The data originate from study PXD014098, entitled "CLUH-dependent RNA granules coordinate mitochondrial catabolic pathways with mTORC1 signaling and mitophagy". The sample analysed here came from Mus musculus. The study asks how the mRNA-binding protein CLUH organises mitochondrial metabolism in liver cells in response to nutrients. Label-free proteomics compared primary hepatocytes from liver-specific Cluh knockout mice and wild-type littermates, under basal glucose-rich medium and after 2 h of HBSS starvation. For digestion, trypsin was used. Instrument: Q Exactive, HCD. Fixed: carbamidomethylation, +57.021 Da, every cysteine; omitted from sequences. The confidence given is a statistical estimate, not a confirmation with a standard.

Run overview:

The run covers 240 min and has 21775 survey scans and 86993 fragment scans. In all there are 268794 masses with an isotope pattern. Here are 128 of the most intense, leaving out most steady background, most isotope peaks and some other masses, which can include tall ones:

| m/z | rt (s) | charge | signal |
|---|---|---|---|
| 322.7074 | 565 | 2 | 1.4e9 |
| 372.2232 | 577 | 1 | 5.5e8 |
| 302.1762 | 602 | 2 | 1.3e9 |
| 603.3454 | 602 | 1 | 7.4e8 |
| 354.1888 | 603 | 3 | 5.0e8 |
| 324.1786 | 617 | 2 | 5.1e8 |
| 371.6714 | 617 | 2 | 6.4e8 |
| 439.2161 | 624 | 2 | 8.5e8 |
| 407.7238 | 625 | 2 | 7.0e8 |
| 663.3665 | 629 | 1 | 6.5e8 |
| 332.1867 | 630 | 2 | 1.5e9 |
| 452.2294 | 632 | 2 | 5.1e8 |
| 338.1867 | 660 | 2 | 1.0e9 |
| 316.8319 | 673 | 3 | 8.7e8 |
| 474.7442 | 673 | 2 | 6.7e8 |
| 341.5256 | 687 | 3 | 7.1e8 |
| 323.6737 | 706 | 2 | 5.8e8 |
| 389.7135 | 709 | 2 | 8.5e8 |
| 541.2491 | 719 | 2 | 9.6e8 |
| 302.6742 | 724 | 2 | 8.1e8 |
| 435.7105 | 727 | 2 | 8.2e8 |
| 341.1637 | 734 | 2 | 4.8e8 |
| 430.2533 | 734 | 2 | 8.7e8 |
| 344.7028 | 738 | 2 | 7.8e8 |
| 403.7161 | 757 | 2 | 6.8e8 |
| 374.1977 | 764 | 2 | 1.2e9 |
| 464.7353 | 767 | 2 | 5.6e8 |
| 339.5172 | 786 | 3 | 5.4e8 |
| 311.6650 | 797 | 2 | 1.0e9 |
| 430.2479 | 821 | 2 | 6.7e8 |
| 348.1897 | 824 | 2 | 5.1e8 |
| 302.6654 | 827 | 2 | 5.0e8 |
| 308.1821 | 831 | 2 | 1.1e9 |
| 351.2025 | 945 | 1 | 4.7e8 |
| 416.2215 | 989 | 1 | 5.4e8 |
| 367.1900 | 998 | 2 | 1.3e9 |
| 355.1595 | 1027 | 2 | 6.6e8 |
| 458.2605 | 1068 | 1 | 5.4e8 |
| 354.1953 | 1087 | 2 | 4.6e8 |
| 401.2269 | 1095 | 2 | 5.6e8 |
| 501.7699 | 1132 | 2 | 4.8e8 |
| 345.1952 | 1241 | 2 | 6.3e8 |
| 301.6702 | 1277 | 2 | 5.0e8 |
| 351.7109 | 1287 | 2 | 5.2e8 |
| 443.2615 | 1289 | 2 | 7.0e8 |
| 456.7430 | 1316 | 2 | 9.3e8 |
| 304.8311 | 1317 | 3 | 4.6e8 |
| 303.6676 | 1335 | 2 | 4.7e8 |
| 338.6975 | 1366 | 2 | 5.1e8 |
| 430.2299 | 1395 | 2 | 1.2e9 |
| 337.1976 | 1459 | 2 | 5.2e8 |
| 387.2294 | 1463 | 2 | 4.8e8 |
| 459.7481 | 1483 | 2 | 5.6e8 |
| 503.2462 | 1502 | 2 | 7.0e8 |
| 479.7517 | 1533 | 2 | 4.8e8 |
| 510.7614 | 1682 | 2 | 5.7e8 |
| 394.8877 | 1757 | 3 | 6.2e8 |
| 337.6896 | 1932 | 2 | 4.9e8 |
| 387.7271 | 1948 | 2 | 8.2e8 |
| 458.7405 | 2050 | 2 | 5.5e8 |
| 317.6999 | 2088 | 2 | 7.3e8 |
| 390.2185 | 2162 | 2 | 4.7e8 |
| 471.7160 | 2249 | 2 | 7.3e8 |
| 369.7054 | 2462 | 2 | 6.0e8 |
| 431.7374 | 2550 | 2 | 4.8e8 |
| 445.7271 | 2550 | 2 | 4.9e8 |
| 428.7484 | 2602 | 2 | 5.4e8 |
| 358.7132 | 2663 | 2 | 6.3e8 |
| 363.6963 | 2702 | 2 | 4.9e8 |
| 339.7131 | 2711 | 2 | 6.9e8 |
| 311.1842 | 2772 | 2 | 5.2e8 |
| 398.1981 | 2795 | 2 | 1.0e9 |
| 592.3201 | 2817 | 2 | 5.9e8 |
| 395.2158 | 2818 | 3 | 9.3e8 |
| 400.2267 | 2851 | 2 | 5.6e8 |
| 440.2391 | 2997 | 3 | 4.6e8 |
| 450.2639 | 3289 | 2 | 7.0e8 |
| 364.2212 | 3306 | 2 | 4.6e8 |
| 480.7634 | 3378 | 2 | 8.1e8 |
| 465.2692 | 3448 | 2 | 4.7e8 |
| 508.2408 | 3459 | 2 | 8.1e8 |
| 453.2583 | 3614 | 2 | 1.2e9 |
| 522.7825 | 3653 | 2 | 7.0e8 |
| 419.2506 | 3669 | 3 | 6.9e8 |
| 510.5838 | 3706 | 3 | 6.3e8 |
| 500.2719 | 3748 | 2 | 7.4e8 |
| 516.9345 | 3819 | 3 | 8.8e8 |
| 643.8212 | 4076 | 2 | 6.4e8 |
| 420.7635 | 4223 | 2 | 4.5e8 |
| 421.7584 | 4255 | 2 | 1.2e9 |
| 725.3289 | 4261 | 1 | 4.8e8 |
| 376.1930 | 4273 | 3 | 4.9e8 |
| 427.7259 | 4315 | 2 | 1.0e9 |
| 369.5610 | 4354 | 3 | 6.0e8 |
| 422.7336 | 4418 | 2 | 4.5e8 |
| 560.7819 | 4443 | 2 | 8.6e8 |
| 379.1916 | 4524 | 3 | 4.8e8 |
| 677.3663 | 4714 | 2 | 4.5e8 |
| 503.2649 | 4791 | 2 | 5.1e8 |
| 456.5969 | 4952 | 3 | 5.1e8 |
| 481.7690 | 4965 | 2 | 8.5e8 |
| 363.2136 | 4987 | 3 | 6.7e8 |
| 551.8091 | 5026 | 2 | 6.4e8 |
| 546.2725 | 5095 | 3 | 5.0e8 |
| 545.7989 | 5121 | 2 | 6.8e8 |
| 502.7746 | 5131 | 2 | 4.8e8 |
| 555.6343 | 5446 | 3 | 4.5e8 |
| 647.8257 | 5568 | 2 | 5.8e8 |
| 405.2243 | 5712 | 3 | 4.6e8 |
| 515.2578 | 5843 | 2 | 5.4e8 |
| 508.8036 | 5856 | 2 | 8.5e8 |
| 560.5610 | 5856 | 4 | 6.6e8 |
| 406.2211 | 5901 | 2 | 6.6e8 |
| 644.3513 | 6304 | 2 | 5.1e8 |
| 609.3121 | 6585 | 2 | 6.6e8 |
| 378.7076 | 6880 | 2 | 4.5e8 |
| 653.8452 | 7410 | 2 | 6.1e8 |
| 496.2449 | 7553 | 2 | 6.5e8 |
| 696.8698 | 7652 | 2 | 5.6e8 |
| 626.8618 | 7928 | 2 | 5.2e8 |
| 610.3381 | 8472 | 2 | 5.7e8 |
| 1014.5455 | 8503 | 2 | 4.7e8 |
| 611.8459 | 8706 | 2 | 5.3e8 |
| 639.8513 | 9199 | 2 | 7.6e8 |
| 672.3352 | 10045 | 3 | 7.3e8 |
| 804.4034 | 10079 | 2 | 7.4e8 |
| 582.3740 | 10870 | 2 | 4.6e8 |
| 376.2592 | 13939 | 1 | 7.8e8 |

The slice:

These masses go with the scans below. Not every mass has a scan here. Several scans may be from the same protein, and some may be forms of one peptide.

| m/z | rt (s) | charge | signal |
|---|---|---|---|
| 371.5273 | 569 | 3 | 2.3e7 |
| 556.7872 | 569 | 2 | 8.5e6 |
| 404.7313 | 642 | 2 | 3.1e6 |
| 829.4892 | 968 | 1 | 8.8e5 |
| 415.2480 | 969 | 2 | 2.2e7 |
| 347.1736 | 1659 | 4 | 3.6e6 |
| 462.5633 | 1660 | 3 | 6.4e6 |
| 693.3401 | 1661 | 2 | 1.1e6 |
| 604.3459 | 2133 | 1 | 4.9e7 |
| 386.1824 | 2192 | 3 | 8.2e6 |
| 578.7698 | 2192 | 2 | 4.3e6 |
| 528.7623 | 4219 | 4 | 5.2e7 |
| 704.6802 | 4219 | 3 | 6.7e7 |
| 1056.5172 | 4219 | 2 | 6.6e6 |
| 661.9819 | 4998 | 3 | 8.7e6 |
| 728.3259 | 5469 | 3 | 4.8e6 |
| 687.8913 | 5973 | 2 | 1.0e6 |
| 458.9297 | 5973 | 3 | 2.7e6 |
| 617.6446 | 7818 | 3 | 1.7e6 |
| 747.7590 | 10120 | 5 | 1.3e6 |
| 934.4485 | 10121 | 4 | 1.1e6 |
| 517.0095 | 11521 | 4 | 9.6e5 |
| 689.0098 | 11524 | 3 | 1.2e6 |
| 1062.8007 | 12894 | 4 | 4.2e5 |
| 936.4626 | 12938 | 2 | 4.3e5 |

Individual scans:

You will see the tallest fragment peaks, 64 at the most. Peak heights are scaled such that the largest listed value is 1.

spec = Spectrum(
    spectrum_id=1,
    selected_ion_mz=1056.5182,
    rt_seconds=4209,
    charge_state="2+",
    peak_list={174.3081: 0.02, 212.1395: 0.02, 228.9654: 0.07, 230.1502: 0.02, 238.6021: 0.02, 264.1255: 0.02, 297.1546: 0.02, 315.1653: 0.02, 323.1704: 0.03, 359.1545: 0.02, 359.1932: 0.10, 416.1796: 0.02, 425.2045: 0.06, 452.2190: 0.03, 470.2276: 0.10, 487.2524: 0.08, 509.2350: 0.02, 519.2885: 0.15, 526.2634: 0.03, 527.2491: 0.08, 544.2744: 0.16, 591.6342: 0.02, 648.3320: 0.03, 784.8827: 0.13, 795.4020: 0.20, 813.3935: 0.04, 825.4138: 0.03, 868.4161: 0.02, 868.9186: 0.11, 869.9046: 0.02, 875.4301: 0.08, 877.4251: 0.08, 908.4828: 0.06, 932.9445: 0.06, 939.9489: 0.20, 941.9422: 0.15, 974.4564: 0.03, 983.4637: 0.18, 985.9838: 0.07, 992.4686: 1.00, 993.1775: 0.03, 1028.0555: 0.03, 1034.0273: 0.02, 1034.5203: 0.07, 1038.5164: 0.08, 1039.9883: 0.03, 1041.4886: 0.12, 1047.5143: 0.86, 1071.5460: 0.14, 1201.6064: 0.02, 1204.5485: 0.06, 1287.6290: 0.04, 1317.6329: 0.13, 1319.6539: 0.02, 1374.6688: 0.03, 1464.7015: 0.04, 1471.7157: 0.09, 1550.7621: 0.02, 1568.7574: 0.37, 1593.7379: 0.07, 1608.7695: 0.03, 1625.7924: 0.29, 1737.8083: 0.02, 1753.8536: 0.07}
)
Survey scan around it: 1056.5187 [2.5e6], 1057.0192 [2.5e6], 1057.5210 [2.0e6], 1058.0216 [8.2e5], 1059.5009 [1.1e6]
Assignment: KTEQGPPSSEYIFERESK
Assignment confidence: 0.99
Protein: Ornithine aminotransferase, mitochondrial (Oat, P29758)
Matched peaks: 519.2885 is y(4), 648.3320 is y(5), 795.4020 is y(6), 908.4828 is y(7), 1071.5460 is y(8), 1287.6290 is y(10), 1374.6688 is y(11), 1471.7157 is y(12), 1568.7574 is y(13), 784.8827 is y(13)²⁺, 1625.7924 is y(14), 813.3935 is y(14)²⁺, 1753.8536 is y(15), 877.4251 is y(15)²⁺, 941.9422 is y(16)²⁺, 992.4686 is y(17)²⁺, 230.1502 is b(2), 359.1932 is b(3), 487.2524 is b(4), 544.2744 is b(5), 825.4138 is b(8), 1041.4886 is b(10), 1204.5485 is b(11), 1317.6329 is b(12), 1464.7015 is b(13), 1593.7379 is b(14), 875.4301 is b(15)²⁺, 939.9489 is b(16)²⁺, 983.4637 is b(17)²⁺, 1550.7621 is y(13)-H2O, 1608.7695 is y(14)-NH3, 868.4161 is y(15)-H2O²⁺, 868.9186 is y(15)-NH3²⁺, 932.9445 is y(16)-H2O²⁺, 212.1395 is b(2)-H2O, 470.2276 is b(4)-NH3, 526.2634 is b(5)-H2O, 527.2491 is b(5)-NH3, 974.4564 is b(17)-H2O²⁺, 1047.5143 is precursor-H2O²⁺, 359.1545 is int TEQ, 416.1796 is int TEQG

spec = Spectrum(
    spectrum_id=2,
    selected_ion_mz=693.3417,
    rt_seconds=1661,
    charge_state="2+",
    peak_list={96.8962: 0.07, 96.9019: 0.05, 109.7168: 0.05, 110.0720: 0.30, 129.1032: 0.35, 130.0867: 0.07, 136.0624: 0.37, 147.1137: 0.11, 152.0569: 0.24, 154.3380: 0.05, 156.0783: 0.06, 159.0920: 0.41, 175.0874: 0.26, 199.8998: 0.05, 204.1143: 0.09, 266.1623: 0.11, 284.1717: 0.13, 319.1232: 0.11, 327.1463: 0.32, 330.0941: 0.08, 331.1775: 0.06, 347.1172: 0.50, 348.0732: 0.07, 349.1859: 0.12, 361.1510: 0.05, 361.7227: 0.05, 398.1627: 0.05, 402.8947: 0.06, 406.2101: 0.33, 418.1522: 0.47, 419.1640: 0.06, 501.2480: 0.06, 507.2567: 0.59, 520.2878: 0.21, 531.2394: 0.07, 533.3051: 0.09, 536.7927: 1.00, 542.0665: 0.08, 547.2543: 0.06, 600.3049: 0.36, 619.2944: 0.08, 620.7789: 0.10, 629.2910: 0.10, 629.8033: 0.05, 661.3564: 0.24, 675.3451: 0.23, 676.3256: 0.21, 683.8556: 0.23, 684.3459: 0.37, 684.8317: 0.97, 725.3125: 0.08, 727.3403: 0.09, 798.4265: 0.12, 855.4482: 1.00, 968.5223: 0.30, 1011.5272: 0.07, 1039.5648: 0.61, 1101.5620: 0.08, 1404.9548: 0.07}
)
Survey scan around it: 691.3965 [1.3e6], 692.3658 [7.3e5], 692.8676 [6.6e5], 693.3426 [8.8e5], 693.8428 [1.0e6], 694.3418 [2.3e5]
Assignment: WCAIGHQERTK
Assignment confidence: 0.99
Protein: Serotransferrin (TF, Q29443, Bos taurus), a common contaminant
Matched peaks: 147.1137 is y(1), 533.3051 is y(4), 661.3564 is y(5), 798.4265 is y(6), 855.4482 is y(7), 968.5223 is y(8), 1039.5648 is y(9), 520.2878 is y(9)²⁺, 600.3049 is y(10)²⁺, 347.1172 is b(2), 418.1522 is b(3), 531.2394 is b(4), 725.3125 is b(6), 129.1032 is y(1)-H2O, 130.0867 is y(1)-NH3, 319.1232 is a(2), 684.3459 is precursor-H2O²⁺, 684.8317 is precursor-NH3²⁺, 110.0720 is imm(H), 159.0920 is imm(W)

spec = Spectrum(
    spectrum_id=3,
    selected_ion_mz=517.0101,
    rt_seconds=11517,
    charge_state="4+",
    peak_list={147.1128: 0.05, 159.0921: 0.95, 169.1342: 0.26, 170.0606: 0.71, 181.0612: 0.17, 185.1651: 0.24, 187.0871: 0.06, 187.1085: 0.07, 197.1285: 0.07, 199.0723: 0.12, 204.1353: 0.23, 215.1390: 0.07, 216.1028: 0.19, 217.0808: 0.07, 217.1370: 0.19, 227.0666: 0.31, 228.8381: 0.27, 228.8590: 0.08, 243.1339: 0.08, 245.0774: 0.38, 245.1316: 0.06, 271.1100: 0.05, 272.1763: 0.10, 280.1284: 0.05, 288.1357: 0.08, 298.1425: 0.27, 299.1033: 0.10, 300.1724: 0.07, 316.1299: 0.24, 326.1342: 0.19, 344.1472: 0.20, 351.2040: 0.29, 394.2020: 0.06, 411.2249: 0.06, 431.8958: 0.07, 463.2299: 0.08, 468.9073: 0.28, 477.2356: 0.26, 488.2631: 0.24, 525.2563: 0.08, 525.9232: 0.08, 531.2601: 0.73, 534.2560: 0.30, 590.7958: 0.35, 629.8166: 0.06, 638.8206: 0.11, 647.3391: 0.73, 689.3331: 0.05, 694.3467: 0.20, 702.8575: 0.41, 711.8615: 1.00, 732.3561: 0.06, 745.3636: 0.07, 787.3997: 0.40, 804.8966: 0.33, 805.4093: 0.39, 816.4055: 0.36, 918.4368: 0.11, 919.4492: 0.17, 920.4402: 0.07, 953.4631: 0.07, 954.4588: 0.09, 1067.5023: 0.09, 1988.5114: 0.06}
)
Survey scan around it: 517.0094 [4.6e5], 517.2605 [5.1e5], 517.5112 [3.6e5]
Assignment: EDVIWELLNHAQEHFGK
Assignment confidence: 0.99
Protein: Serotransferrin (TF, Q29443, Bos taurus), a common contaminant
Matched peaks: 147.1128 is y(1), 204.1353 is y(2), 351.2040 is y(3), 488.2631 is y(4), 745.3636 is y(6), 816.4055 is y(7), 953.4631 is y(8), 477.2356 is y(8)²⁺, 1067.5023 is y(9), 534.2560 is y(9)²⁺, 590.7958 is y(10)²⁺, 394.2020 is y(10)³⁺, 647.3391 is y(11)²⁺, 431.8958 is y(11)³⁺, 711.8615 is y(12)²⁺, 804.8966 is y(13)²⁺, 245.0774 is b(2), 344.1472 is b(3), 187.1085 is y(2)-NH3, 525.2563 is y(9)-H2O²⁺, 638.8206 is y(11)-NH3²⁺, 702.8575 is y(12)-H2O²⁺, 227.0666 is b(2)-H2O, 326.1342 is b(3)-H2O, 217.0808 is a(2), 215.1390 is int EL-CO, 243.1339 is int EL, 272.1763 is int IW-CO, 288.1357 is int WE-CO, 300.1724 is int IW, 316.1299 is int WE, 159.0921 is imm(W)

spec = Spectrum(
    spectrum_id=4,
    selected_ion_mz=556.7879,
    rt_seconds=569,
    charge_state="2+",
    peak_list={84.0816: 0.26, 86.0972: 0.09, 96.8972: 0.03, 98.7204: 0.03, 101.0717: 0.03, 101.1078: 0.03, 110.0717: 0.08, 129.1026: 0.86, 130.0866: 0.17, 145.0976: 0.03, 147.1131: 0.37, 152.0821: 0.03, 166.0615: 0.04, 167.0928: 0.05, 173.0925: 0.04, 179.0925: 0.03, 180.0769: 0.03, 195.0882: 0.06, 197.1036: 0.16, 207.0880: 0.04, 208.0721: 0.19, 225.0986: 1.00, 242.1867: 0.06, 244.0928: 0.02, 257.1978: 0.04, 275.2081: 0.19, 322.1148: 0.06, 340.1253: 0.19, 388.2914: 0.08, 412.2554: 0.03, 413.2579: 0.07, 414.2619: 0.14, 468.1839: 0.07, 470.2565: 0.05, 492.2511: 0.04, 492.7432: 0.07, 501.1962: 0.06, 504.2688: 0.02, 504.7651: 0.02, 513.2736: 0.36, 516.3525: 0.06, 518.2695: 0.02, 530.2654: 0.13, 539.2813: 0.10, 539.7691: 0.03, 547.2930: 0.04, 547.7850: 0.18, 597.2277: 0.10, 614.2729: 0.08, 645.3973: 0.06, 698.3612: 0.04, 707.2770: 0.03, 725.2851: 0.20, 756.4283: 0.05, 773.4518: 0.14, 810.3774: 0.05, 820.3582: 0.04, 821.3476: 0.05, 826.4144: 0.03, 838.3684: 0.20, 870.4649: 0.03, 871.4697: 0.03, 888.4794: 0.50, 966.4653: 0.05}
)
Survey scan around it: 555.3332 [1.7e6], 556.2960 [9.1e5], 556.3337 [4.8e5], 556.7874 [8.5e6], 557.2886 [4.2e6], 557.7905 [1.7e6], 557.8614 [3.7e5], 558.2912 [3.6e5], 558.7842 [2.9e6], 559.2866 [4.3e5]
Assignment: SHDQEQLKK
Assignment confidence: 0.99
Protein: Acyl-coenzyme A synthetase ACSM3, mitochondrial (Acsm3, Q3UNX5)
Matched peaks: 147.1131 is y(1), 275.2081 is y(2), 388.2914 is y(3), 516.3525 is y(4), 645.3973 is y(5), 773.4518 is y(6), 888.4794 is y(7), 513.2736 is y(8)²⁺, 225.0986 is b(2), 340.1253 is b(3), 468.1839 is b(4), 597.2277 is b(5), 725.2851 is b(6), 838.3684 is b(7), 966.4653 is b(8), 129.1026 is y(1)-H2O, 130.0866 is y(1)-NH3, 257.1978 is y(2)-H2O, 756.4283 is y(6)-NH3, 870.4649 is y(7)-H2O, 504.2688 is y(8)-H2O²⁺, 504.7651 is y(8)-NH3²⁺, 207.0880 is b(2)-H2O, 322.1148 is b(3)-H2O, 707.2770 is b(6)-H2O, 820.3582 is b(7)-H2O, 821.3476 is b(7)-NH3, 197.1036 is a(2), 810.3774 is a(7), 547.7850 is precursor-H2O²⁺, 242.1867 is int LK, 244.0928 is int DQ, 501.1962 is int DQEQ, 84.0816 is imm(K-NH3), 86.0972 is imm(L/I), 101.0717 is imm(Q), 101.1078 is imm(K), 110.0717 is imm(H), 871.4697 is y(7)-H2O M+1

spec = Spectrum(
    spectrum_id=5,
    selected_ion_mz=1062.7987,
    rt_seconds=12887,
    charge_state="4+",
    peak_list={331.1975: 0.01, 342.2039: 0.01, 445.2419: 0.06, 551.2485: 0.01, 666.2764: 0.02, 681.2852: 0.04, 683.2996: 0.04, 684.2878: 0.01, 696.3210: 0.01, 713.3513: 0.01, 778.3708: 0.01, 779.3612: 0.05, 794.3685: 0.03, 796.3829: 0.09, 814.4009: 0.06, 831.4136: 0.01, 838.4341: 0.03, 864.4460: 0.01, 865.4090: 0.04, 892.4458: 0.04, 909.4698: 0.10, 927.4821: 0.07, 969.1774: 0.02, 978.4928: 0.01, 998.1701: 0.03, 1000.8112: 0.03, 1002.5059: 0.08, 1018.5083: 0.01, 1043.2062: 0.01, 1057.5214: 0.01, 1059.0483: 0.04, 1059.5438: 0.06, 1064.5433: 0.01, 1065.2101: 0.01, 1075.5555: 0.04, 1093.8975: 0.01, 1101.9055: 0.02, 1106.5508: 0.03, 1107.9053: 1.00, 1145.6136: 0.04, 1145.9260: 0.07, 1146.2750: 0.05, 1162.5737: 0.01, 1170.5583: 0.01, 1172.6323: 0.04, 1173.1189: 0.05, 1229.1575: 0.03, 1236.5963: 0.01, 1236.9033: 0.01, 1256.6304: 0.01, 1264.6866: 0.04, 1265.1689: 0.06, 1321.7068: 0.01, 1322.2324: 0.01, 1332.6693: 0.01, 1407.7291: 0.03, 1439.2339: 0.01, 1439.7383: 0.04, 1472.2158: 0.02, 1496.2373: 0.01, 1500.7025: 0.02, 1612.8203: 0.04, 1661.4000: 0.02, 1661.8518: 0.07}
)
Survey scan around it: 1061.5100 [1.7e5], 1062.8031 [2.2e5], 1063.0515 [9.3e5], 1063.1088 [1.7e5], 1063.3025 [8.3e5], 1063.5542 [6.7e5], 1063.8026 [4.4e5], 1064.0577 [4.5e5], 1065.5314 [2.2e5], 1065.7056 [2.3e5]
Assignment: ILDENGATLPPGQEGDIALQVLPERPFGLFTHYVDNPSK
Assignment confidence: 0.90
Protein: Acyl-coenzyme A synthetase ACSM3, mitochondrial (Acsm3, Q3UNX5)
Matched peaks: 331.1975 is y(3), 445.2419 is y(4), 1002.5059 is y(17)²⁺, 1059.0483 is y(18)²⁺, 1229.1575 is y(21)²⁺, 1264.6866 is y(22)²⁺, 1043.2062 is y(28)³⁺, 1612.8203 is y(29)²⁺, 1075.5555 is y(29)³⁺, 1107.9053 is y(30)³⁺, 1145.6136 is y(31)³⁺, 342.2039 is b(3), 713.3513 is b(7), 814.4009 is b(8), 927.4821 is b(9), 696.3210 is b(7)-NH3, 796.3829 is b(8)-H2O, 909.4698 is b(9)-H2O, 1059.5438 is y(18)²⁺ M+1

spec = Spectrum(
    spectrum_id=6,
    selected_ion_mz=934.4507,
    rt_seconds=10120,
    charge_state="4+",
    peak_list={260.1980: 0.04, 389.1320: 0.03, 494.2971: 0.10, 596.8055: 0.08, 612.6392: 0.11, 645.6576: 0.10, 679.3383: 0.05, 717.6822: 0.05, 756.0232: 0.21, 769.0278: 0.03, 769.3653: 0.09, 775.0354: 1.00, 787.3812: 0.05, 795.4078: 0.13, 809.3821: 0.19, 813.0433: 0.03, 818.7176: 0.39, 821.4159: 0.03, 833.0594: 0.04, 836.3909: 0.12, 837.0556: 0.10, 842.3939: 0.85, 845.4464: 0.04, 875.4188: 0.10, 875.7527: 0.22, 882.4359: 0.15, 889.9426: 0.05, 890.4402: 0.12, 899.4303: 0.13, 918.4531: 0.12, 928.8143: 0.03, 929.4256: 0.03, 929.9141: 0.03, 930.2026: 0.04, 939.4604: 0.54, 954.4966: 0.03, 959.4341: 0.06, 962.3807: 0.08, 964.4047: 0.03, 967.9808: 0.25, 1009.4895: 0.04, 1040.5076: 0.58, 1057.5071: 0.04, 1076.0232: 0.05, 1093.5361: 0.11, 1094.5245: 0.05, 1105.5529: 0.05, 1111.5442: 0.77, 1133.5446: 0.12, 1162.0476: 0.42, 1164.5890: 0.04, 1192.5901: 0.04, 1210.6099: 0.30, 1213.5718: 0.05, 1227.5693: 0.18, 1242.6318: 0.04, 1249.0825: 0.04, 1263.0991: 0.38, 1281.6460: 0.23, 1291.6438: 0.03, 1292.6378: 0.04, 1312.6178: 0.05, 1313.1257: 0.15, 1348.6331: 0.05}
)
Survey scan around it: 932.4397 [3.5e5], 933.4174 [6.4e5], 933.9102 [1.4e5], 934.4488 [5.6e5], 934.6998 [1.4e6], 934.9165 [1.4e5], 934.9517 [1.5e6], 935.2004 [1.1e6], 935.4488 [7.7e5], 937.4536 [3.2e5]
Assignment: GDRAGVLAGHDNRVSCLGVTDDGMAVATGSWDSFLK
Assignment confidence: 0.90
Protein: Guanine nucleotide-binding protein G(I)/G(S)/G(T) subunit beta-2 (Gnb2, P62880)
Matched peaks: 260.1980 is y(2), 494.2971 is y(4), 795.4078 is y(6), 882.4359 is y(7), 939.4604 is y(8), 1040.5076 is y(9), 1111.5442 is y(10), 1210.6099 is y(11), 1281.6460 is y(12), 1093.5361 is y(31)³⁺, 889.9426 is b(17)²⁺, 918.4531 is b(18)²⁺, 612.6392 is b(18)³⁺, 967.9808 is b(19)²⁺, 645.6576 is b(19)³⁺, 679.3383 is b(20)³⁺, 1076.0232 is b(21)²⁺, 717.6822 is b(21)³⁺, 1133.5446 is b(22)²⁺, 756.0232 is b(22)³⁺, 1162.0476 is b(23)²⁺, 775.0354 is b(23)³⁺, 1227.5693 is b(24)²⁺, 818.7176 is b(24)³⁺, 1263.0991 is b(25)²⁺, 842.3939 is b(25)³⁺, 1312.6178 is b(26)²⁺, 875.4188 is b(26)³⁺, 1094.5245 is y(10)-NH3, 1192.5901 is y(11)-H2O, 596.8055 is y(11)-H2O²⁺, 1009.4895 is b(20)-H2O²⁺, 930.2026 is precursor-NH3⁴⁺, 389.1320 is int TDDG, 875.7527 is b(26)³⁺ M+1

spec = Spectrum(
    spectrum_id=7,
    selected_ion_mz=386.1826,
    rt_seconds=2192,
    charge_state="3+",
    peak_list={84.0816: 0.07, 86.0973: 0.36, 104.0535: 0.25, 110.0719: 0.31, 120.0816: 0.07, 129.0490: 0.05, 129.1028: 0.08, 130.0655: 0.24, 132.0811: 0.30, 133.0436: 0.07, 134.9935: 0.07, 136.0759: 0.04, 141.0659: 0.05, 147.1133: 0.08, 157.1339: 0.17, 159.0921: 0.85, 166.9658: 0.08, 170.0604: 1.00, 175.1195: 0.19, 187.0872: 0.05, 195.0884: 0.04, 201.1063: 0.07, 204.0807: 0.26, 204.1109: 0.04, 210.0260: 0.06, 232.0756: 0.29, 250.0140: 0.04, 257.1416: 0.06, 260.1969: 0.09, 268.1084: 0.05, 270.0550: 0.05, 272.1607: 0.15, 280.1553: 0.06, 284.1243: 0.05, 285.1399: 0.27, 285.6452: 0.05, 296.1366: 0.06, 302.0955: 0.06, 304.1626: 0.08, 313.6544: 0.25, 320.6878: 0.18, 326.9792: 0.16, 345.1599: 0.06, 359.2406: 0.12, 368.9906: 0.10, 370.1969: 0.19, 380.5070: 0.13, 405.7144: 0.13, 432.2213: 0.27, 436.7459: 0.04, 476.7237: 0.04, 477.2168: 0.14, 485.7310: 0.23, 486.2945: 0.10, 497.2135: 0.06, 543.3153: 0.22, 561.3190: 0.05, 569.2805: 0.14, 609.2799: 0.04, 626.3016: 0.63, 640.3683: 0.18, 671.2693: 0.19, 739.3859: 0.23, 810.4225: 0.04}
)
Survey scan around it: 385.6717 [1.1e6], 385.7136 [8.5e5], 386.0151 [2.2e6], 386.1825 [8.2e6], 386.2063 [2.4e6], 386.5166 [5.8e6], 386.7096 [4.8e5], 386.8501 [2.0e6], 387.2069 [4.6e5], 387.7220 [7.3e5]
Against scan 2, this peptide measures about 229.14 Da lighter. Moved by the same mass: scan 2's y(4) to 304.1626 (y(2) here), y(5) to 432.2213 (y(3) here), y(6) to 569.2805 (y(4) here), y(7) to 626.3016 (y(5) here), y(8) to 739.3859 (y(6) here).
Assignment: WCAIGHQER
Assignment confidence: 0.99
Protein: Serotransferrin (TF, Q29443, Bos taurus), a common contaminant
Matched peaks: 175.1195 is y(1), 304.1626 is y(2), 432.2213 is y(3), 569.2805 is y(4), 626.3016 is y(5), 313.6544 is y(5)²⁺, 739.3859 is y(6), 370.1969 is y(6)²⁺, 810.4225 is y(7), 405.7144 is y(7)²⁺, 485.7310 is y(8)²⁺, 609.2799 is y(5)-NH3, 476.7237 is y(8)-H2O²⁺, 477.2168 is y(8)-NH3²⁺, 380.5070 is precursor-NH3³⁺, 195.0884 is int GH, 204.0807 is int CA-CO, 232.0756 is int CA, 345.1599 is int CAI, 86.0973 is imm(L/I), 110.0719 is imm(H), 133.0436 is imm(C(cam)), 159.0921 is imm(W)

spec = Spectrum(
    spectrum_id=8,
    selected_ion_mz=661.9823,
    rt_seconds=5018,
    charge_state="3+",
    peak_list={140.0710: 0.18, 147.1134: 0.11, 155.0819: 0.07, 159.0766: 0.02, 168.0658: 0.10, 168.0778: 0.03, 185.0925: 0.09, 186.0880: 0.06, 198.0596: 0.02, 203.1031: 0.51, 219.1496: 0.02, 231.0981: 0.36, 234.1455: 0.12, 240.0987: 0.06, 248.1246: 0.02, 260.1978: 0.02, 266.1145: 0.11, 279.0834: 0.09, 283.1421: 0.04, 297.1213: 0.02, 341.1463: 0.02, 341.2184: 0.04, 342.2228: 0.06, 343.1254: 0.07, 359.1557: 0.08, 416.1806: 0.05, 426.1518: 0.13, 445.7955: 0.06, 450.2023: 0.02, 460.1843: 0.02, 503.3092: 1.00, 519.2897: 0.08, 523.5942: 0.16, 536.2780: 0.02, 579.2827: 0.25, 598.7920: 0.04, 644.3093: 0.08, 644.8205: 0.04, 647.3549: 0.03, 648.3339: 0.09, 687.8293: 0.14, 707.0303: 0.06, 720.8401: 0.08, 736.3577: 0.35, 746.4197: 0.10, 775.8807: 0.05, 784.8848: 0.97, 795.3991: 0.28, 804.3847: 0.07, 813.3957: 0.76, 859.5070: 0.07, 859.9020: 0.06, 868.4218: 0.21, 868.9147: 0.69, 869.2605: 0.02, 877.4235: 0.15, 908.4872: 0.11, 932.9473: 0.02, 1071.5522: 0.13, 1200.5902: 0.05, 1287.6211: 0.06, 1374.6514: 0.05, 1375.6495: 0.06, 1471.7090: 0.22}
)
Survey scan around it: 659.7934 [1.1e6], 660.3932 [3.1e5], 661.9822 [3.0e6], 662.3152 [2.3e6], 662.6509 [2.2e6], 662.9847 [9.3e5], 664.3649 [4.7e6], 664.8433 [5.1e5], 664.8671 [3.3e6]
Relative to scan 1, the neutral mass is about 128.10 Da lighter. Recurring here: scan 1's y(7), y(8), y(10), y(11), y(12), y(13)²⁺, y(14)²⁺ and y(15)²⁺. Moved by the same mass: that scan's b(3) to 231.0981 (b(2) here), b(4) to 359.1557 (b(3) here), b(5) to 416.1806 (b(4) here).
Assignment: TEQGPPSSEYIFERESK
Assignment confidence: 0.99
Protein: Ornithine aminotransferase, mitochondrial (Oat, P29758)
Matched peaks: 147.1134 is y(1), 234.1455 is y(2), 519.2897 is y(4), 648.3339 is y(5), 795.3991 is y(6), 908.4872 is y(7), 1071.5522 is y(8), 536.2780 is y(8)²⁺, 1200.5902 is y(9), 1287.6211 is y(10), 644.3093 is y(10)²⁺, 1374.6514 is y(11), 687.8293 is y(11)²⁺, 1471.7090 is y(12), 736.3577 is y(12)²⁺, 784.8848 is y(13)²⁺, 813.3957 is y(14)²⁺, 877.4235 is y(15)²⁺, 231.0981 is b(2), 359.1557 is b(3), 416.1806 is b(4), 775.8807 is y(13)-H2O²⁺, 804.3847 is y(14)-H2O²⁺, 868.4218 is y(15)-H2O²⁺, 868.9147 is y(15)-NH3²⁺, 932.9473 is y(16)-H2O²⁺, 341.1463 is b(3)-H2O, 203.1031 is a(2), 155.0819 is int GP, 185.0925 is int PS, 186.0880 is int QG, 283.1421 is int QGP, 1375.6495 is y(11) M+1

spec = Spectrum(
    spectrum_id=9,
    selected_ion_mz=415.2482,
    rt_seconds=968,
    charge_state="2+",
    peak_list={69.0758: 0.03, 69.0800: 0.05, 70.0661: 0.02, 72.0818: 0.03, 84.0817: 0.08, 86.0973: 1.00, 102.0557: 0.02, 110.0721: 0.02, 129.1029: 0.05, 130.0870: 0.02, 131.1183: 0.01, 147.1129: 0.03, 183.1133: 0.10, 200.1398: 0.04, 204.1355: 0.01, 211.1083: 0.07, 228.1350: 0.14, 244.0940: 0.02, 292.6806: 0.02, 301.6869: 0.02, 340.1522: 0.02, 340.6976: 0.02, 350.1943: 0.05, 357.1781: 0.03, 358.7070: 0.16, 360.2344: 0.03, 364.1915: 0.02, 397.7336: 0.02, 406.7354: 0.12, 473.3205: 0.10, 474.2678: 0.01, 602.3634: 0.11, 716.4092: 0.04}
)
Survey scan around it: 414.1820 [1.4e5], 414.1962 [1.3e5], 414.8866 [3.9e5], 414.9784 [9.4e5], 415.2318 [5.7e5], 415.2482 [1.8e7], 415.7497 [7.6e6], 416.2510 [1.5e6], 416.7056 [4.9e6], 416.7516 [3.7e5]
Assignment: LNELRGK
Assignment confidence: 0.99
Protein: Serotransferrin (TF, Q29443, Bos taurus), a common contaminant
Matched peaks: 147.1129 is y(1), 204.1355 is y(2), 360.2344 is y(3), 473.3205 is y(4), 602.3634 is y(5), 301.6869 is y(5)²⁺, 716.4092 is y(6), 358.7070 is y(6)²⁺, 228.1350 is b(2), 357.1781 is b(3), 129.1029 is y(1)-H2O, 130.0870 is y(1)-NH3, 292.6806 is y(5)-H2O²⁺, 350.1943 is y(6)-NH3²⁺, 211.1083 is b(2)-NH3, 340.1522 is b(3)-NH3, 200.1398 is a(2), 406.7354 is precursor-NH3²⁺, 244.0940 is int NE, 84.0817 is imm(K-NH3), 86.0973 is imm(L/I), 102.0557 is imm(E)

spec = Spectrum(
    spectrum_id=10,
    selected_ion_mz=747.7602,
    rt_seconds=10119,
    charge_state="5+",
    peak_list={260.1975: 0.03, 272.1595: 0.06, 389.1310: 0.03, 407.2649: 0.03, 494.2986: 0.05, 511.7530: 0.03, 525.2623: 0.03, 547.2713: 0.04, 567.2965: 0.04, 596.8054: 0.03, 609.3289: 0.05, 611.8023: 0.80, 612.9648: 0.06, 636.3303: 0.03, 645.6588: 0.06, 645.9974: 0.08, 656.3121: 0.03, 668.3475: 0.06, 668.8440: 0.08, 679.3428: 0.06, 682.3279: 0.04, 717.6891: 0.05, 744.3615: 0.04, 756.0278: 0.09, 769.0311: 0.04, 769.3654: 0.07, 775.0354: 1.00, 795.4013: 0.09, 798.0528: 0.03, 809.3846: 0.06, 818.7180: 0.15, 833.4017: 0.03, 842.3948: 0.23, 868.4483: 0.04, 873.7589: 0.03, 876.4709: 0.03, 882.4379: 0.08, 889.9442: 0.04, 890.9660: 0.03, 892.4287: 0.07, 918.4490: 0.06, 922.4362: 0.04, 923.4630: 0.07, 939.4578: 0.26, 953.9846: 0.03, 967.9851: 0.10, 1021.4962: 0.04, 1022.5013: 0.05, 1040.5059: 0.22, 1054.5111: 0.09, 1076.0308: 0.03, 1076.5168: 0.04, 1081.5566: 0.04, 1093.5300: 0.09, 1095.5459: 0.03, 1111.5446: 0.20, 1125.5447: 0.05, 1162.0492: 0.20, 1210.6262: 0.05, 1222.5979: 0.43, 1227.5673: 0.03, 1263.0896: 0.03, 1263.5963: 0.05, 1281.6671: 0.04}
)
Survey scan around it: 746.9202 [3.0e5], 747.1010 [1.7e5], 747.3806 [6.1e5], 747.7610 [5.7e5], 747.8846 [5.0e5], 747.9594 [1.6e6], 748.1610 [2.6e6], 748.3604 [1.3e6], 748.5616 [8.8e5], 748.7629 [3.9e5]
Same neutral mass as scan 6, in a different charge state and at about the same time. The peaks in common include scan 6's y(6), y(7), y(8), y(9), y(10), y(11), y(12) and y(31)³⁺.
Assignment: GDRAGVLAGHDNRVSCLGVTDDGMAVATGSWDSFLK
Assignment confidence: 0.99
Protein: Guanine nucleotide-binding protein G(I)/G(S)/G(T) subunit beta-2 (Gnb2, P62880)
Matched peaks: 260.1975 is y(2), 407.2649 is y(3), 494.2986 is y(4), 609.3289 is y(5), 795.4013 is y(6), 882.4379 is y(7), 939.4578 is y(8), 1040.5059 is y(9), 1111.5446 is y(10), 1210.6262 is y(11), 1281.6671 is y(12), 1093.5300 is y(31)³⁺, 525.2623 is b(11)²⁺, 833.4017 is b(16)²⁺, 889.9442 is b(17)²⁺, 918.4490 is b(18)²⁺, 967.9851 is b(19)²⁺, 645.6588 is b(19)³⁺, 679.3428 is b(20)³⁺, 1076.0308 is b(21)²⁺, 717.6891 is b(21)³⁺, 756.0278 is b(22)³⁺, 1162.0492 is b(23)²⁺, 775.0354 is b(23)³⁺, 1227.5673 is b(24)²⁺, 818.7180 is b(24)³⁺, 1263.0896 is b(25)²⁺, 842.3948 is b(25)³⁺, 922.4362 is y(8)-NH3, 1022.5013 is y(9)-H2O, 511.7530 is y(9)-H2O²⁺, 547.2713 is y(10)-H2O²⁺, 596.8054 is y(11)-H2O²⁺, 744.3615 is precursor-NH3⁵⁺, 389.1310 is int TDDG, 645.9974 is b(19)³⁺ M+1, 1263.5963 is b(25)²⁺ M+1
Probably mixed in: SAIPAMQLDCFIK (2+), giving 272.1595 is b(3), 567.2965 is y(4), 682.3279 is y(5), 923.4630 is y(7), 1054.5111 is y(8), 1125.5447 is y(9), 1222.5979 is y(10)

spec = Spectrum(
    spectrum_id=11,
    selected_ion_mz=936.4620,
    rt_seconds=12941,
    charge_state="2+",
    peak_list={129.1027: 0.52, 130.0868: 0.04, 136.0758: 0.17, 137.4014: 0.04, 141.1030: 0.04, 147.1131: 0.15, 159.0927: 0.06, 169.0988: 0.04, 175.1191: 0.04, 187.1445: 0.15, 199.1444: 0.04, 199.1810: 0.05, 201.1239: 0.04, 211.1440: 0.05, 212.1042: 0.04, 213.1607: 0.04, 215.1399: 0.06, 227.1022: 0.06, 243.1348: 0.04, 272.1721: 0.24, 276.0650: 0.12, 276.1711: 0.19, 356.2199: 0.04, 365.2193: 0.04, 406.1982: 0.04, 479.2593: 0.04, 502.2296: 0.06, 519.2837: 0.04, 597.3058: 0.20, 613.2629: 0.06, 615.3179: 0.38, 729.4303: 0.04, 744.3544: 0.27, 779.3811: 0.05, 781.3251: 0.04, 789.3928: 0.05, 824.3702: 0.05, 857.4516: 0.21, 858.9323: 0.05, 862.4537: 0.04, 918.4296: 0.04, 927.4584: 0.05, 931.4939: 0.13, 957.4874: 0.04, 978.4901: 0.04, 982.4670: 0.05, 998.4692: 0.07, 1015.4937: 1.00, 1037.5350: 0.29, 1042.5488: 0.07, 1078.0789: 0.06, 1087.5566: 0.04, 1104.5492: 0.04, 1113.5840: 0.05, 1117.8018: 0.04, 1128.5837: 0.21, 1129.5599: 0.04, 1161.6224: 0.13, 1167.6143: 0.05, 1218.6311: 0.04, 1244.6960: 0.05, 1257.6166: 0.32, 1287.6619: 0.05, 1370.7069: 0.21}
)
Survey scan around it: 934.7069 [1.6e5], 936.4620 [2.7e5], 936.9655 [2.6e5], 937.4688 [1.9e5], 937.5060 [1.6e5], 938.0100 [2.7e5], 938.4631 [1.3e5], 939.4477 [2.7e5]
Assignment: (pyro)-QDFKIEIPEYFNFAK
Assignment confidence: 0.99
Protein: Acyl-coenzyme A synthetase ACSM3, mitochondrial (Acsm3, Q3UNX5)
Matched peaks: 147.1131 is y(1), 365.2193 is y(3), 479.2593 is y(4), 789.3928 is y(6), 918.4296 is y(7), 1015.4937 is y(8), 1128.5837 is y(9), 1257.6166 is y(10), 1370.7069 is y(11), 502.2296 is b(4), 615.3179 is b(5), 744.3544 is b(6), 857.4516 is b(7), 129.1027 is y(1)-H2O, 130.0868 is y(1)-NH3, 201.1239 is y(2)-NH3, 998.4692 is y(8)-NH3, 597.3058 is b(5)-H2O, 927.4584 is precursor-H2O²⁺, 211.1440 is int IP, 215.1399 is int IE-CO, 227.1022 is int PE, 243.1348 is int IE, 276.1711 is int FK, 356.2199 is int IEI, 136.0758 is imm(Y)

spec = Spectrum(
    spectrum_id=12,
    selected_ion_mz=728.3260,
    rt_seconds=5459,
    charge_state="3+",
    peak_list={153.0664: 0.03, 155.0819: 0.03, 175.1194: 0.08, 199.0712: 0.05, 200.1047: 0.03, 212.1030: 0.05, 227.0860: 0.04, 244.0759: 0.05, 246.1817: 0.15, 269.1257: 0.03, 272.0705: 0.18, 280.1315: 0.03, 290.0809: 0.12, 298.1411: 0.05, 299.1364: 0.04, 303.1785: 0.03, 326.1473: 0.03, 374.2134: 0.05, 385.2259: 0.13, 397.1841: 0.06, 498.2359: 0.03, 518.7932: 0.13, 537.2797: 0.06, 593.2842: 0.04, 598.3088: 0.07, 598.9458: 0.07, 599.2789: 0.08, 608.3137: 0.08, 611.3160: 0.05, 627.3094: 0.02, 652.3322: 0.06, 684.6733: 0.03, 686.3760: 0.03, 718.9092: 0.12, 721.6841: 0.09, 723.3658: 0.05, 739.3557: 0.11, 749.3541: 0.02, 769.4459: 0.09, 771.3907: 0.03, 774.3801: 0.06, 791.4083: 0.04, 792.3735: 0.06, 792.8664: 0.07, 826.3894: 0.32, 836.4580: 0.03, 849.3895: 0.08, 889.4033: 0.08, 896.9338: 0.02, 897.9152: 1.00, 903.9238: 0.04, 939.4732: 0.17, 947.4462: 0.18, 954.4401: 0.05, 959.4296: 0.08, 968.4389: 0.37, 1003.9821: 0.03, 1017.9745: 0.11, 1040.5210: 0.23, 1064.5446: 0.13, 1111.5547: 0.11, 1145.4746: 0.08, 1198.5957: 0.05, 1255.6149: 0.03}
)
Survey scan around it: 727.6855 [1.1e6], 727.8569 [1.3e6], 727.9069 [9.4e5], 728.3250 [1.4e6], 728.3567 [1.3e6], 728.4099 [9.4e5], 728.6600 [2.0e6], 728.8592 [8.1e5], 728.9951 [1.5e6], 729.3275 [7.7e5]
Assignment: ECVPNSNERYYGYTGAFR
Assignment confidence: 0.90
Protein: Serotransferrin (TF, Q29443, Bos taurus), a common contaminant
Matched peaks: 175.1194 is y(1), 627.3094 is y(10)²⁺, 792.3735 is y(13)²⁺, 849.3895 is y(14)²⁺, 897.9152 is y(15)²⁺, 598.9458 is y(15)³⁺, 947.4462 is y(16)²⁺, 290.0809 is b(2), 889.4033 is y(15)-NH3²⁺, 272.0705 is b(2)-H2O, 299.1364 is int PNS, 599.2789 is y(15)³⁺ M+1
Probably mixed in: AGAGSATLSMAYAGAR (2+), giving 200.1047 is b(3), 303.1785 is y(3), 374.2134 is y(4), 537.2797 is y(5), 608.3137 is y(6), 739.3557 is y(7), 826.3894 is y(8), 939.4732 is y(9), 1040.5210 is y(10), 1111.5547 is y(11), 1198.5957 is y(12), 1255.6149 is y(13)

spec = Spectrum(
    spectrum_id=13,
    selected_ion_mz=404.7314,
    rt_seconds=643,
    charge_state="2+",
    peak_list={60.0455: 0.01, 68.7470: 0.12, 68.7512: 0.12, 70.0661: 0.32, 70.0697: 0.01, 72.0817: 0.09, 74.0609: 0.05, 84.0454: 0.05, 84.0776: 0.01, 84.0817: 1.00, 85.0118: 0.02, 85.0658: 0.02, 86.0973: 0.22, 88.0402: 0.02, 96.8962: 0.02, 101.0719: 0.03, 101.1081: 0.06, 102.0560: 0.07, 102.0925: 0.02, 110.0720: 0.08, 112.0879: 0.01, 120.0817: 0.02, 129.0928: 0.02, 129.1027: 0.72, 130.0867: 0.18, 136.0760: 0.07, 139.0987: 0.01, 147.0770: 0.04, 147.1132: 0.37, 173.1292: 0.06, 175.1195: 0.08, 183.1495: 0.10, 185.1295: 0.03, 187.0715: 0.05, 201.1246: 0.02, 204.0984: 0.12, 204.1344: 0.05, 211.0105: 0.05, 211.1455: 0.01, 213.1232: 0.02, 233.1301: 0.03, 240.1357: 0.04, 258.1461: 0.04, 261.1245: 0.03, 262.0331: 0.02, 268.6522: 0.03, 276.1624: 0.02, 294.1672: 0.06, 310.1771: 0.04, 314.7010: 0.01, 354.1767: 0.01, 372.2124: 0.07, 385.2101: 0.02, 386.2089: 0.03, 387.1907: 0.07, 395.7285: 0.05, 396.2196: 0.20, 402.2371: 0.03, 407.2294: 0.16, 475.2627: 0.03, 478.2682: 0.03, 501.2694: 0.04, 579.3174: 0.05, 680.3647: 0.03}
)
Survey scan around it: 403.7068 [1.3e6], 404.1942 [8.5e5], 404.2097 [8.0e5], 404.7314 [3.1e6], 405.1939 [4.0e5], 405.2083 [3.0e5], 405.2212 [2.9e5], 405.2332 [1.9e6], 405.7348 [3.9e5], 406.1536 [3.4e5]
Assignment: KTTAPYK
Assignment confidence: 0.99
Protein: Acyl-coenzyme A synthetase ACSM3, mitochondrial (Acsm3, Q3UNX5)
Matched peaks: 147.1132 is y(1), 310.1771 is y(2), 407.2294 is y(3), 478.2682 is y(4), 579.3174 is y(5), 680.3647 is y(6), 402.2371 is b(4), 129.1027 is y(1)-H2O, 130.0867 is y(1)-NH3, 213.1232 is b(2)-NH3, 385.2101 is b(4)-NH3, 101.1081 is a(1), 395.7285 is precursor-H2O²⁺, 396.2196 is precursor-NH3²⁺, 70.0661 is imm(P), 74.0609 is imm(T), 84.0817 is imm(K-NH3), 136.0760 is imm(Y)

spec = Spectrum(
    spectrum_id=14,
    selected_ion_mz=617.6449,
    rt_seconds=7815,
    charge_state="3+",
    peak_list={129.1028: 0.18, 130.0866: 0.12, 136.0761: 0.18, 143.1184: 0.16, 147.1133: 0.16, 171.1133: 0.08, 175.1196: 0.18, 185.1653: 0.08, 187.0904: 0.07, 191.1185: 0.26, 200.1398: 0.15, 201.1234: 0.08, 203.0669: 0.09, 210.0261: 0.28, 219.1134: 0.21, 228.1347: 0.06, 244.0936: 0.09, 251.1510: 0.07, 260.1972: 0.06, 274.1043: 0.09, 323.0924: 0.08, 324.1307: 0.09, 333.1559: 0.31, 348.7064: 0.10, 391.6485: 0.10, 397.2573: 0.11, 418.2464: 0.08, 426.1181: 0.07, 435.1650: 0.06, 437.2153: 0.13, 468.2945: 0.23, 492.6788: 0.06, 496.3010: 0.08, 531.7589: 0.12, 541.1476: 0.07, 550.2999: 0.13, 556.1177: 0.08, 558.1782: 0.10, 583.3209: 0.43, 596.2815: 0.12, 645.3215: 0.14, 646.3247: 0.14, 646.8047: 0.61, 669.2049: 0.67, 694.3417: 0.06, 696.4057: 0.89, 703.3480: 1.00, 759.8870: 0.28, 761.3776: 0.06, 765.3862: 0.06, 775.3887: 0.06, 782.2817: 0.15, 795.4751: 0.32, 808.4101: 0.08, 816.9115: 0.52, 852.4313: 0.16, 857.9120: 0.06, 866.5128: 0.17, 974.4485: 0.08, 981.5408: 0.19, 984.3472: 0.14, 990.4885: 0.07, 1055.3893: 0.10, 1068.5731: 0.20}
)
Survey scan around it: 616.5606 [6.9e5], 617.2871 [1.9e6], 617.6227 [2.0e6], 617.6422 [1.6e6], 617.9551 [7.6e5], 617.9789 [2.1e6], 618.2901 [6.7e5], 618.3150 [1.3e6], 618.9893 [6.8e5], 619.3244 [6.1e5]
Assignment: FANILTEACSLQRGDR
Assignment confidence: 0.99
Protein: Acyl-coenzyme A synthetase ACSM3, mitochondrial (Acsm3, Q3UNX5)
Matched peaks: 175.1196 is y(1), 531.7589 is y(9)²⁺, 596.2815 is y(10)²⁺, 646.8047 is y(11)²⁺, 703.3480 is y(12)²⁺, 759.8870 is y(13)²⁺, 816.9115 is y(14)²⁺, 852.4313 is y(15)²⁺, 219.1134 is b(2), 333.1559 is b(3), 974.4485 is y(8)-NH3, 694.3417 is y(12)-H2O²⁺, 191.1185 is a(2)

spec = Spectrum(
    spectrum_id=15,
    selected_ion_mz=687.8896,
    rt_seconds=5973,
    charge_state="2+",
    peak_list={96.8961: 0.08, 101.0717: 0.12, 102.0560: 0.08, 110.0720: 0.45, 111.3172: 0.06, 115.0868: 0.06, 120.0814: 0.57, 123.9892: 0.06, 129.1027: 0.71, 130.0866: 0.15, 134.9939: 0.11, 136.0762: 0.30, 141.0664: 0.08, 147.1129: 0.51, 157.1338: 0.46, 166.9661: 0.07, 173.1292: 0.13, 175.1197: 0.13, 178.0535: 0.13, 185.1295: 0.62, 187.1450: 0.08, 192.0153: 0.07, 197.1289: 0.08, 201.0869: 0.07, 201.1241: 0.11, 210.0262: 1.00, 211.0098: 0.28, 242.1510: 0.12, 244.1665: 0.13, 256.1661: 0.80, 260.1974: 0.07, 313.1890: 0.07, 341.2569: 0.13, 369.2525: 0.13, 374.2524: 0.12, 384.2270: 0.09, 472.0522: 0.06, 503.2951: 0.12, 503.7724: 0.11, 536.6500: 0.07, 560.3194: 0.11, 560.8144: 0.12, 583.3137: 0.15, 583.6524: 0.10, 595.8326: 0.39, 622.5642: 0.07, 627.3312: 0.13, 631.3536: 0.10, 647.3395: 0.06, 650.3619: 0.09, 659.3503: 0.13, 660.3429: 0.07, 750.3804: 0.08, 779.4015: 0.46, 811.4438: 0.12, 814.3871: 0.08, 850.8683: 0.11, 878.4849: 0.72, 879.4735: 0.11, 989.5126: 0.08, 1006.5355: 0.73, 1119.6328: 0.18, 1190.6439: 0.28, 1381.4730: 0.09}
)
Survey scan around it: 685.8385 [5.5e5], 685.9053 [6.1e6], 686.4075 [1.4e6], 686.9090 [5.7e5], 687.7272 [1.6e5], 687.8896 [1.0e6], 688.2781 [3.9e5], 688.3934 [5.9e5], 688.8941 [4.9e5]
Assignment: IAALQVEFERAK
Assignment confidence: 0.99
Protein: Isoform 2 of Peroxisomal targeting signal 1 receptor (Pex5, O09012-2) (or a close relative)
Matched peaks: 147.1129 is y(1), 374.2524 is y(3), 503.2951 is y(4), 650.3619 is y(5), 779.4015 is y(6), 878.4849 is y(7), 1006.5355 is y(8), 503.7724 is y(8)²⁺, 1119.6328 is y(9), 560.3194 is y(9)²⁺, 1190.6439 is y(10), 595.8326 is y(10)²⁺, 631.3536 is y(11)²⁺, 185.1295 is b(2), 256.1661 is b(3), 369.2525 is b(4), 129.1027 is y(1)-H2O, 130.0866 is y(1)-NH3, 201.1241 is y(2)-NH3, 989.5126 is y(8)-NH3, 157.1338 is a(2), 341.2569 is a(4), 242.1510 is int LQ, 313.1890 is int ALQ, 384.2270 is int AALQ, 101.0717 is imm(Q), 102.0560 is imm(E), 120.0814 is imm(F)

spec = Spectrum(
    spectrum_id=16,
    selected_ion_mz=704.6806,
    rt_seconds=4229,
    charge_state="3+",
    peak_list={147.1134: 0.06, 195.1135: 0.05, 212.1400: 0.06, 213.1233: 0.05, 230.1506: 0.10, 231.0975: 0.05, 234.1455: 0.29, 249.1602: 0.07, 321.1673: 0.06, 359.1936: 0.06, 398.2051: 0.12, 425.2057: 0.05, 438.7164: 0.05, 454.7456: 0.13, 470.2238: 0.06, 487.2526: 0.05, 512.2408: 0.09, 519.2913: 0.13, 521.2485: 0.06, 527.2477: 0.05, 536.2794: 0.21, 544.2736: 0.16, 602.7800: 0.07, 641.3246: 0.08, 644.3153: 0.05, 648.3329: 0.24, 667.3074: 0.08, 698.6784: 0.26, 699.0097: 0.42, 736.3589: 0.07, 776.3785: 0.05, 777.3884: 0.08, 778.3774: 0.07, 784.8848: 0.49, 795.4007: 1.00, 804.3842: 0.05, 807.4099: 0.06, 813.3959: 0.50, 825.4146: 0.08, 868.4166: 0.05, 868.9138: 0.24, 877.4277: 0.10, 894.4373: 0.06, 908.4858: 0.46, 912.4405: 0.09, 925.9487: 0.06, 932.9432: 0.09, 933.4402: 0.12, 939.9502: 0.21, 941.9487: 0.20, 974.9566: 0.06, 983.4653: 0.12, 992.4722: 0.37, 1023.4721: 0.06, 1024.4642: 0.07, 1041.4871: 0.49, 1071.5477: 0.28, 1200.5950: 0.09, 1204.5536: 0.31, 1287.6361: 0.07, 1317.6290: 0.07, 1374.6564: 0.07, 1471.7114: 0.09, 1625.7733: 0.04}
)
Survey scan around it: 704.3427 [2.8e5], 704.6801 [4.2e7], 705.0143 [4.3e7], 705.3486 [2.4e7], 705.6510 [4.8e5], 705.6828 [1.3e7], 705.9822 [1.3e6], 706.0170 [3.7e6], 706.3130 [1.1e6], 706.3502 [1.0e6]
The same neutral mass as scan 1, at another charge and at about the same time. Recurring here: scan 1's y(11), y(12), y(13)²⁺, y(14), y(14)²⁺, y(15)²⁺, y(16)²⁺ and y(17)²⁺.
Assignment: KTEQGPPSSEYIFERESK
Assignment confidence: 0.99
Protein: Ornithine aminotransferase, mitochondrial (Oat, P29758)
Matched peaks: 147.1134 is y(1), 234.1455 is y(2), 519.2913 is y(4), 648.3329 is y(5), 795.4007 is y(6), 398.2051 is y(6)²⁺, 908.4858 is y(7), 454.7456 is y(7)²⁺, 1071.5477 is y(8), 536.2794 is y(8)²⁺, 1200.5950 is y(9), 1287.6361 is y(10), 644.3153 is y(10)²⁺, 1374.6564 is y(11), 1471.7114 is y(12), 736.3589 is y(12)²⁺, 784.8848 is y(13)²⁺, 1625.7733 is y(14), 813.3959 is y(14)²⁺, 877.4277 is y(15)²⁺, 941.9487 is y(16)²⁺, 992.4722 is y(17)²⁺, 230.1506 is b(2), 359.1936 is b(3), 487.2526 is b(4), 544.2736 is b(5), 641.3246 is b(6), 321.1673 is b(6)²⁺, 825.4146 is b(8), 912.4405 is b(9), 1041.4871 is b(10), 521.2485 is b(10)²⁺, 1204.5536 is b(11), 602.7800 is b(11)²⁺, 1317.6290 is b(12), 939.9502 is b(16)²⁺, 983.4653 is b(17)²⁺, 777.3884 is y(6)-H2O, 778.3774 is y(6)-NH3, 776.3785 is y(13)-NH3²⁺, 804.3842 is y(14)-H2O²⁺, 868.4166 is y(15)-H2O²⁺, 868.9138 is y(15)-NH3²⁺, 932.9432 is y(16)-H2O²⁺, 933.4402 is y(16)-NH3²⁺, 212.1400 is b(2)-H2O, 213.1233 is b(2)-NH3, 470.2238 is b(4)-NH3, 527.2477 is b(5)-NH3, 807.4099 is b(8)-H2O, 894.4373 is b(9)-H2O, 1023.4721 is b(10)-H2O, 1024.4642 is b(10)-NH3, 512.2408 is b(10)-H2O²⁺, 974.9566 is b(17)-NH3²⁺, 698.6784 is precursor-H2O³⁺, 699.0097 is precursor-NH3³⁺, 195.1135 is int PP, 231.0975 is int TE

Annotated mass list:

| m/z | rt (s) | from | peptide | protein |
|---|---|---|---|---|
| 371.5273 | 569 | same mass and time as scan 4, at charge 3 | SHDQEQLKK | Acsm3 |
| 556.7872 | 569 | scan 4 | SHDQEQLKK | Acsm3 |
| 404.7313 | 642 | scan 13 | KTTAPYK | Acsm3 |
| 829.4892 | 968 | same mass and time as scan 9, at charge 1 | LNELRGK | TF of Bos taurus, a contaminant |
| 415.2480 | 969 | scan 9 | LNELRGK | TF of Bos taurus, a contaminant |
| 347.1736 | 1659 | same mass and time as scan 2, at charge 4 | WCAIGHQERTK | TF of Bos taurus, a contaminant |
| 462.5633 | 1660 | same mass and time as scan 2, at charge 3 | WCAIGHQERTK | TF of Bos taurus, a contaminant |
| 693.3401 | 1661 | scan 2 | WCAIGHQERTK | TF of Bos taurus, a contaminant |
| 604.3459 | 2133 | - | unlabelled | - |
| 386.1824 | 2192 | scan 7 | WCAIGHQER | TF of Bos taurus, a contaminant |
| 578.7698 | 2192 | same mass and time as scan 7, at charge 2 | WCAIGHQER | TF of Bos taurus, a contaminant |
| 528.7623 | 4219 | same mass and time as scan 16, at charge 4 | KTEQGPPSSEYIFERESK | Oat |
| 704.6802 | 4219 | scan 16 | KTEQGPPSSEYIFERESK | Oat |
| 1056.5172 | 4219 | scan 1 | KTEQGPPSSEYIFERESK | Oat |
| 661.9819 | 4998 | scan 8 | TEQGPPSSEYIFERESK | Oat |
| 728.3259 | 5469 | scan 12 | ECVPNSNERYYGYTGAFR | TF of Bos taurus, a contaminant |
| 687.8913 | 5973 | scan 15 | IAALQVEFERAK | Pex5 (or a close relative) |
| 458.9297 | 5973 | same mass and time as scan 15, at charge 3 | IAALQVEFERAK | Pex5 (or a close relative) |
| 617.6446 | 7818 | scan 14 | FANILTEACSLQRGDR | Acsm3 |
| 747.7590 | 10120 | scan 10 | GDRAGVLAGHDNRVSCLGVTDDGMAVATGSWDSFLK | Gnb2 |
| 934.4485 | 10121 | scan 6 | GDRAGVLAGHDNRVSCLGVTDDGMAVATGSWDSFLK | Gnb2 |
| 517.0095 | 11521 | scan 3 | EDVIWELLNHAQEHFGK | TF of Bos taurus, a contaminant |
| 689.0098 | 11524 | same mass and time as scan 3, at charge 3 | EDVIWELLNHAQEHFGK | TF of Bos taurus, a contaminant |
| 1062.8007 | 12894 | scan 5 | ILDENGATLPPGQEGDIALQVLPERPFGLFTHYVDNPSK | Acsm3 |
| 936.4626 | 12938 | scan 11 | (pyro)-QDFKIEIPEYFNFAK | Acsm3 |

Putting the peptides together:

- Scans 1, 8 and 16: 2 peptides of Ornithine aminotransferase, mitochondrial (Oat, P29758). These scans cover residues 32-49 of its 439 residues.
- Scans 2, 3, 7, 9 and 12: 5 peptides of Serotransferrin (TF, Q29443, Bos taurus), a common contaminant. These scans cover residues 127-133, 283-299, 366-376 and 531-548 of its 704 residues.
- Scans 4, 5, 11, 13 and 14: 5 peptides of Acyl-coenzyme A synthetase ACSM3, mitochondrial (Acsm3, Q3UNX5). These scans cover residues 42-56, 101-116, 403-441, 526-534 and 542-548 of its 580 residues.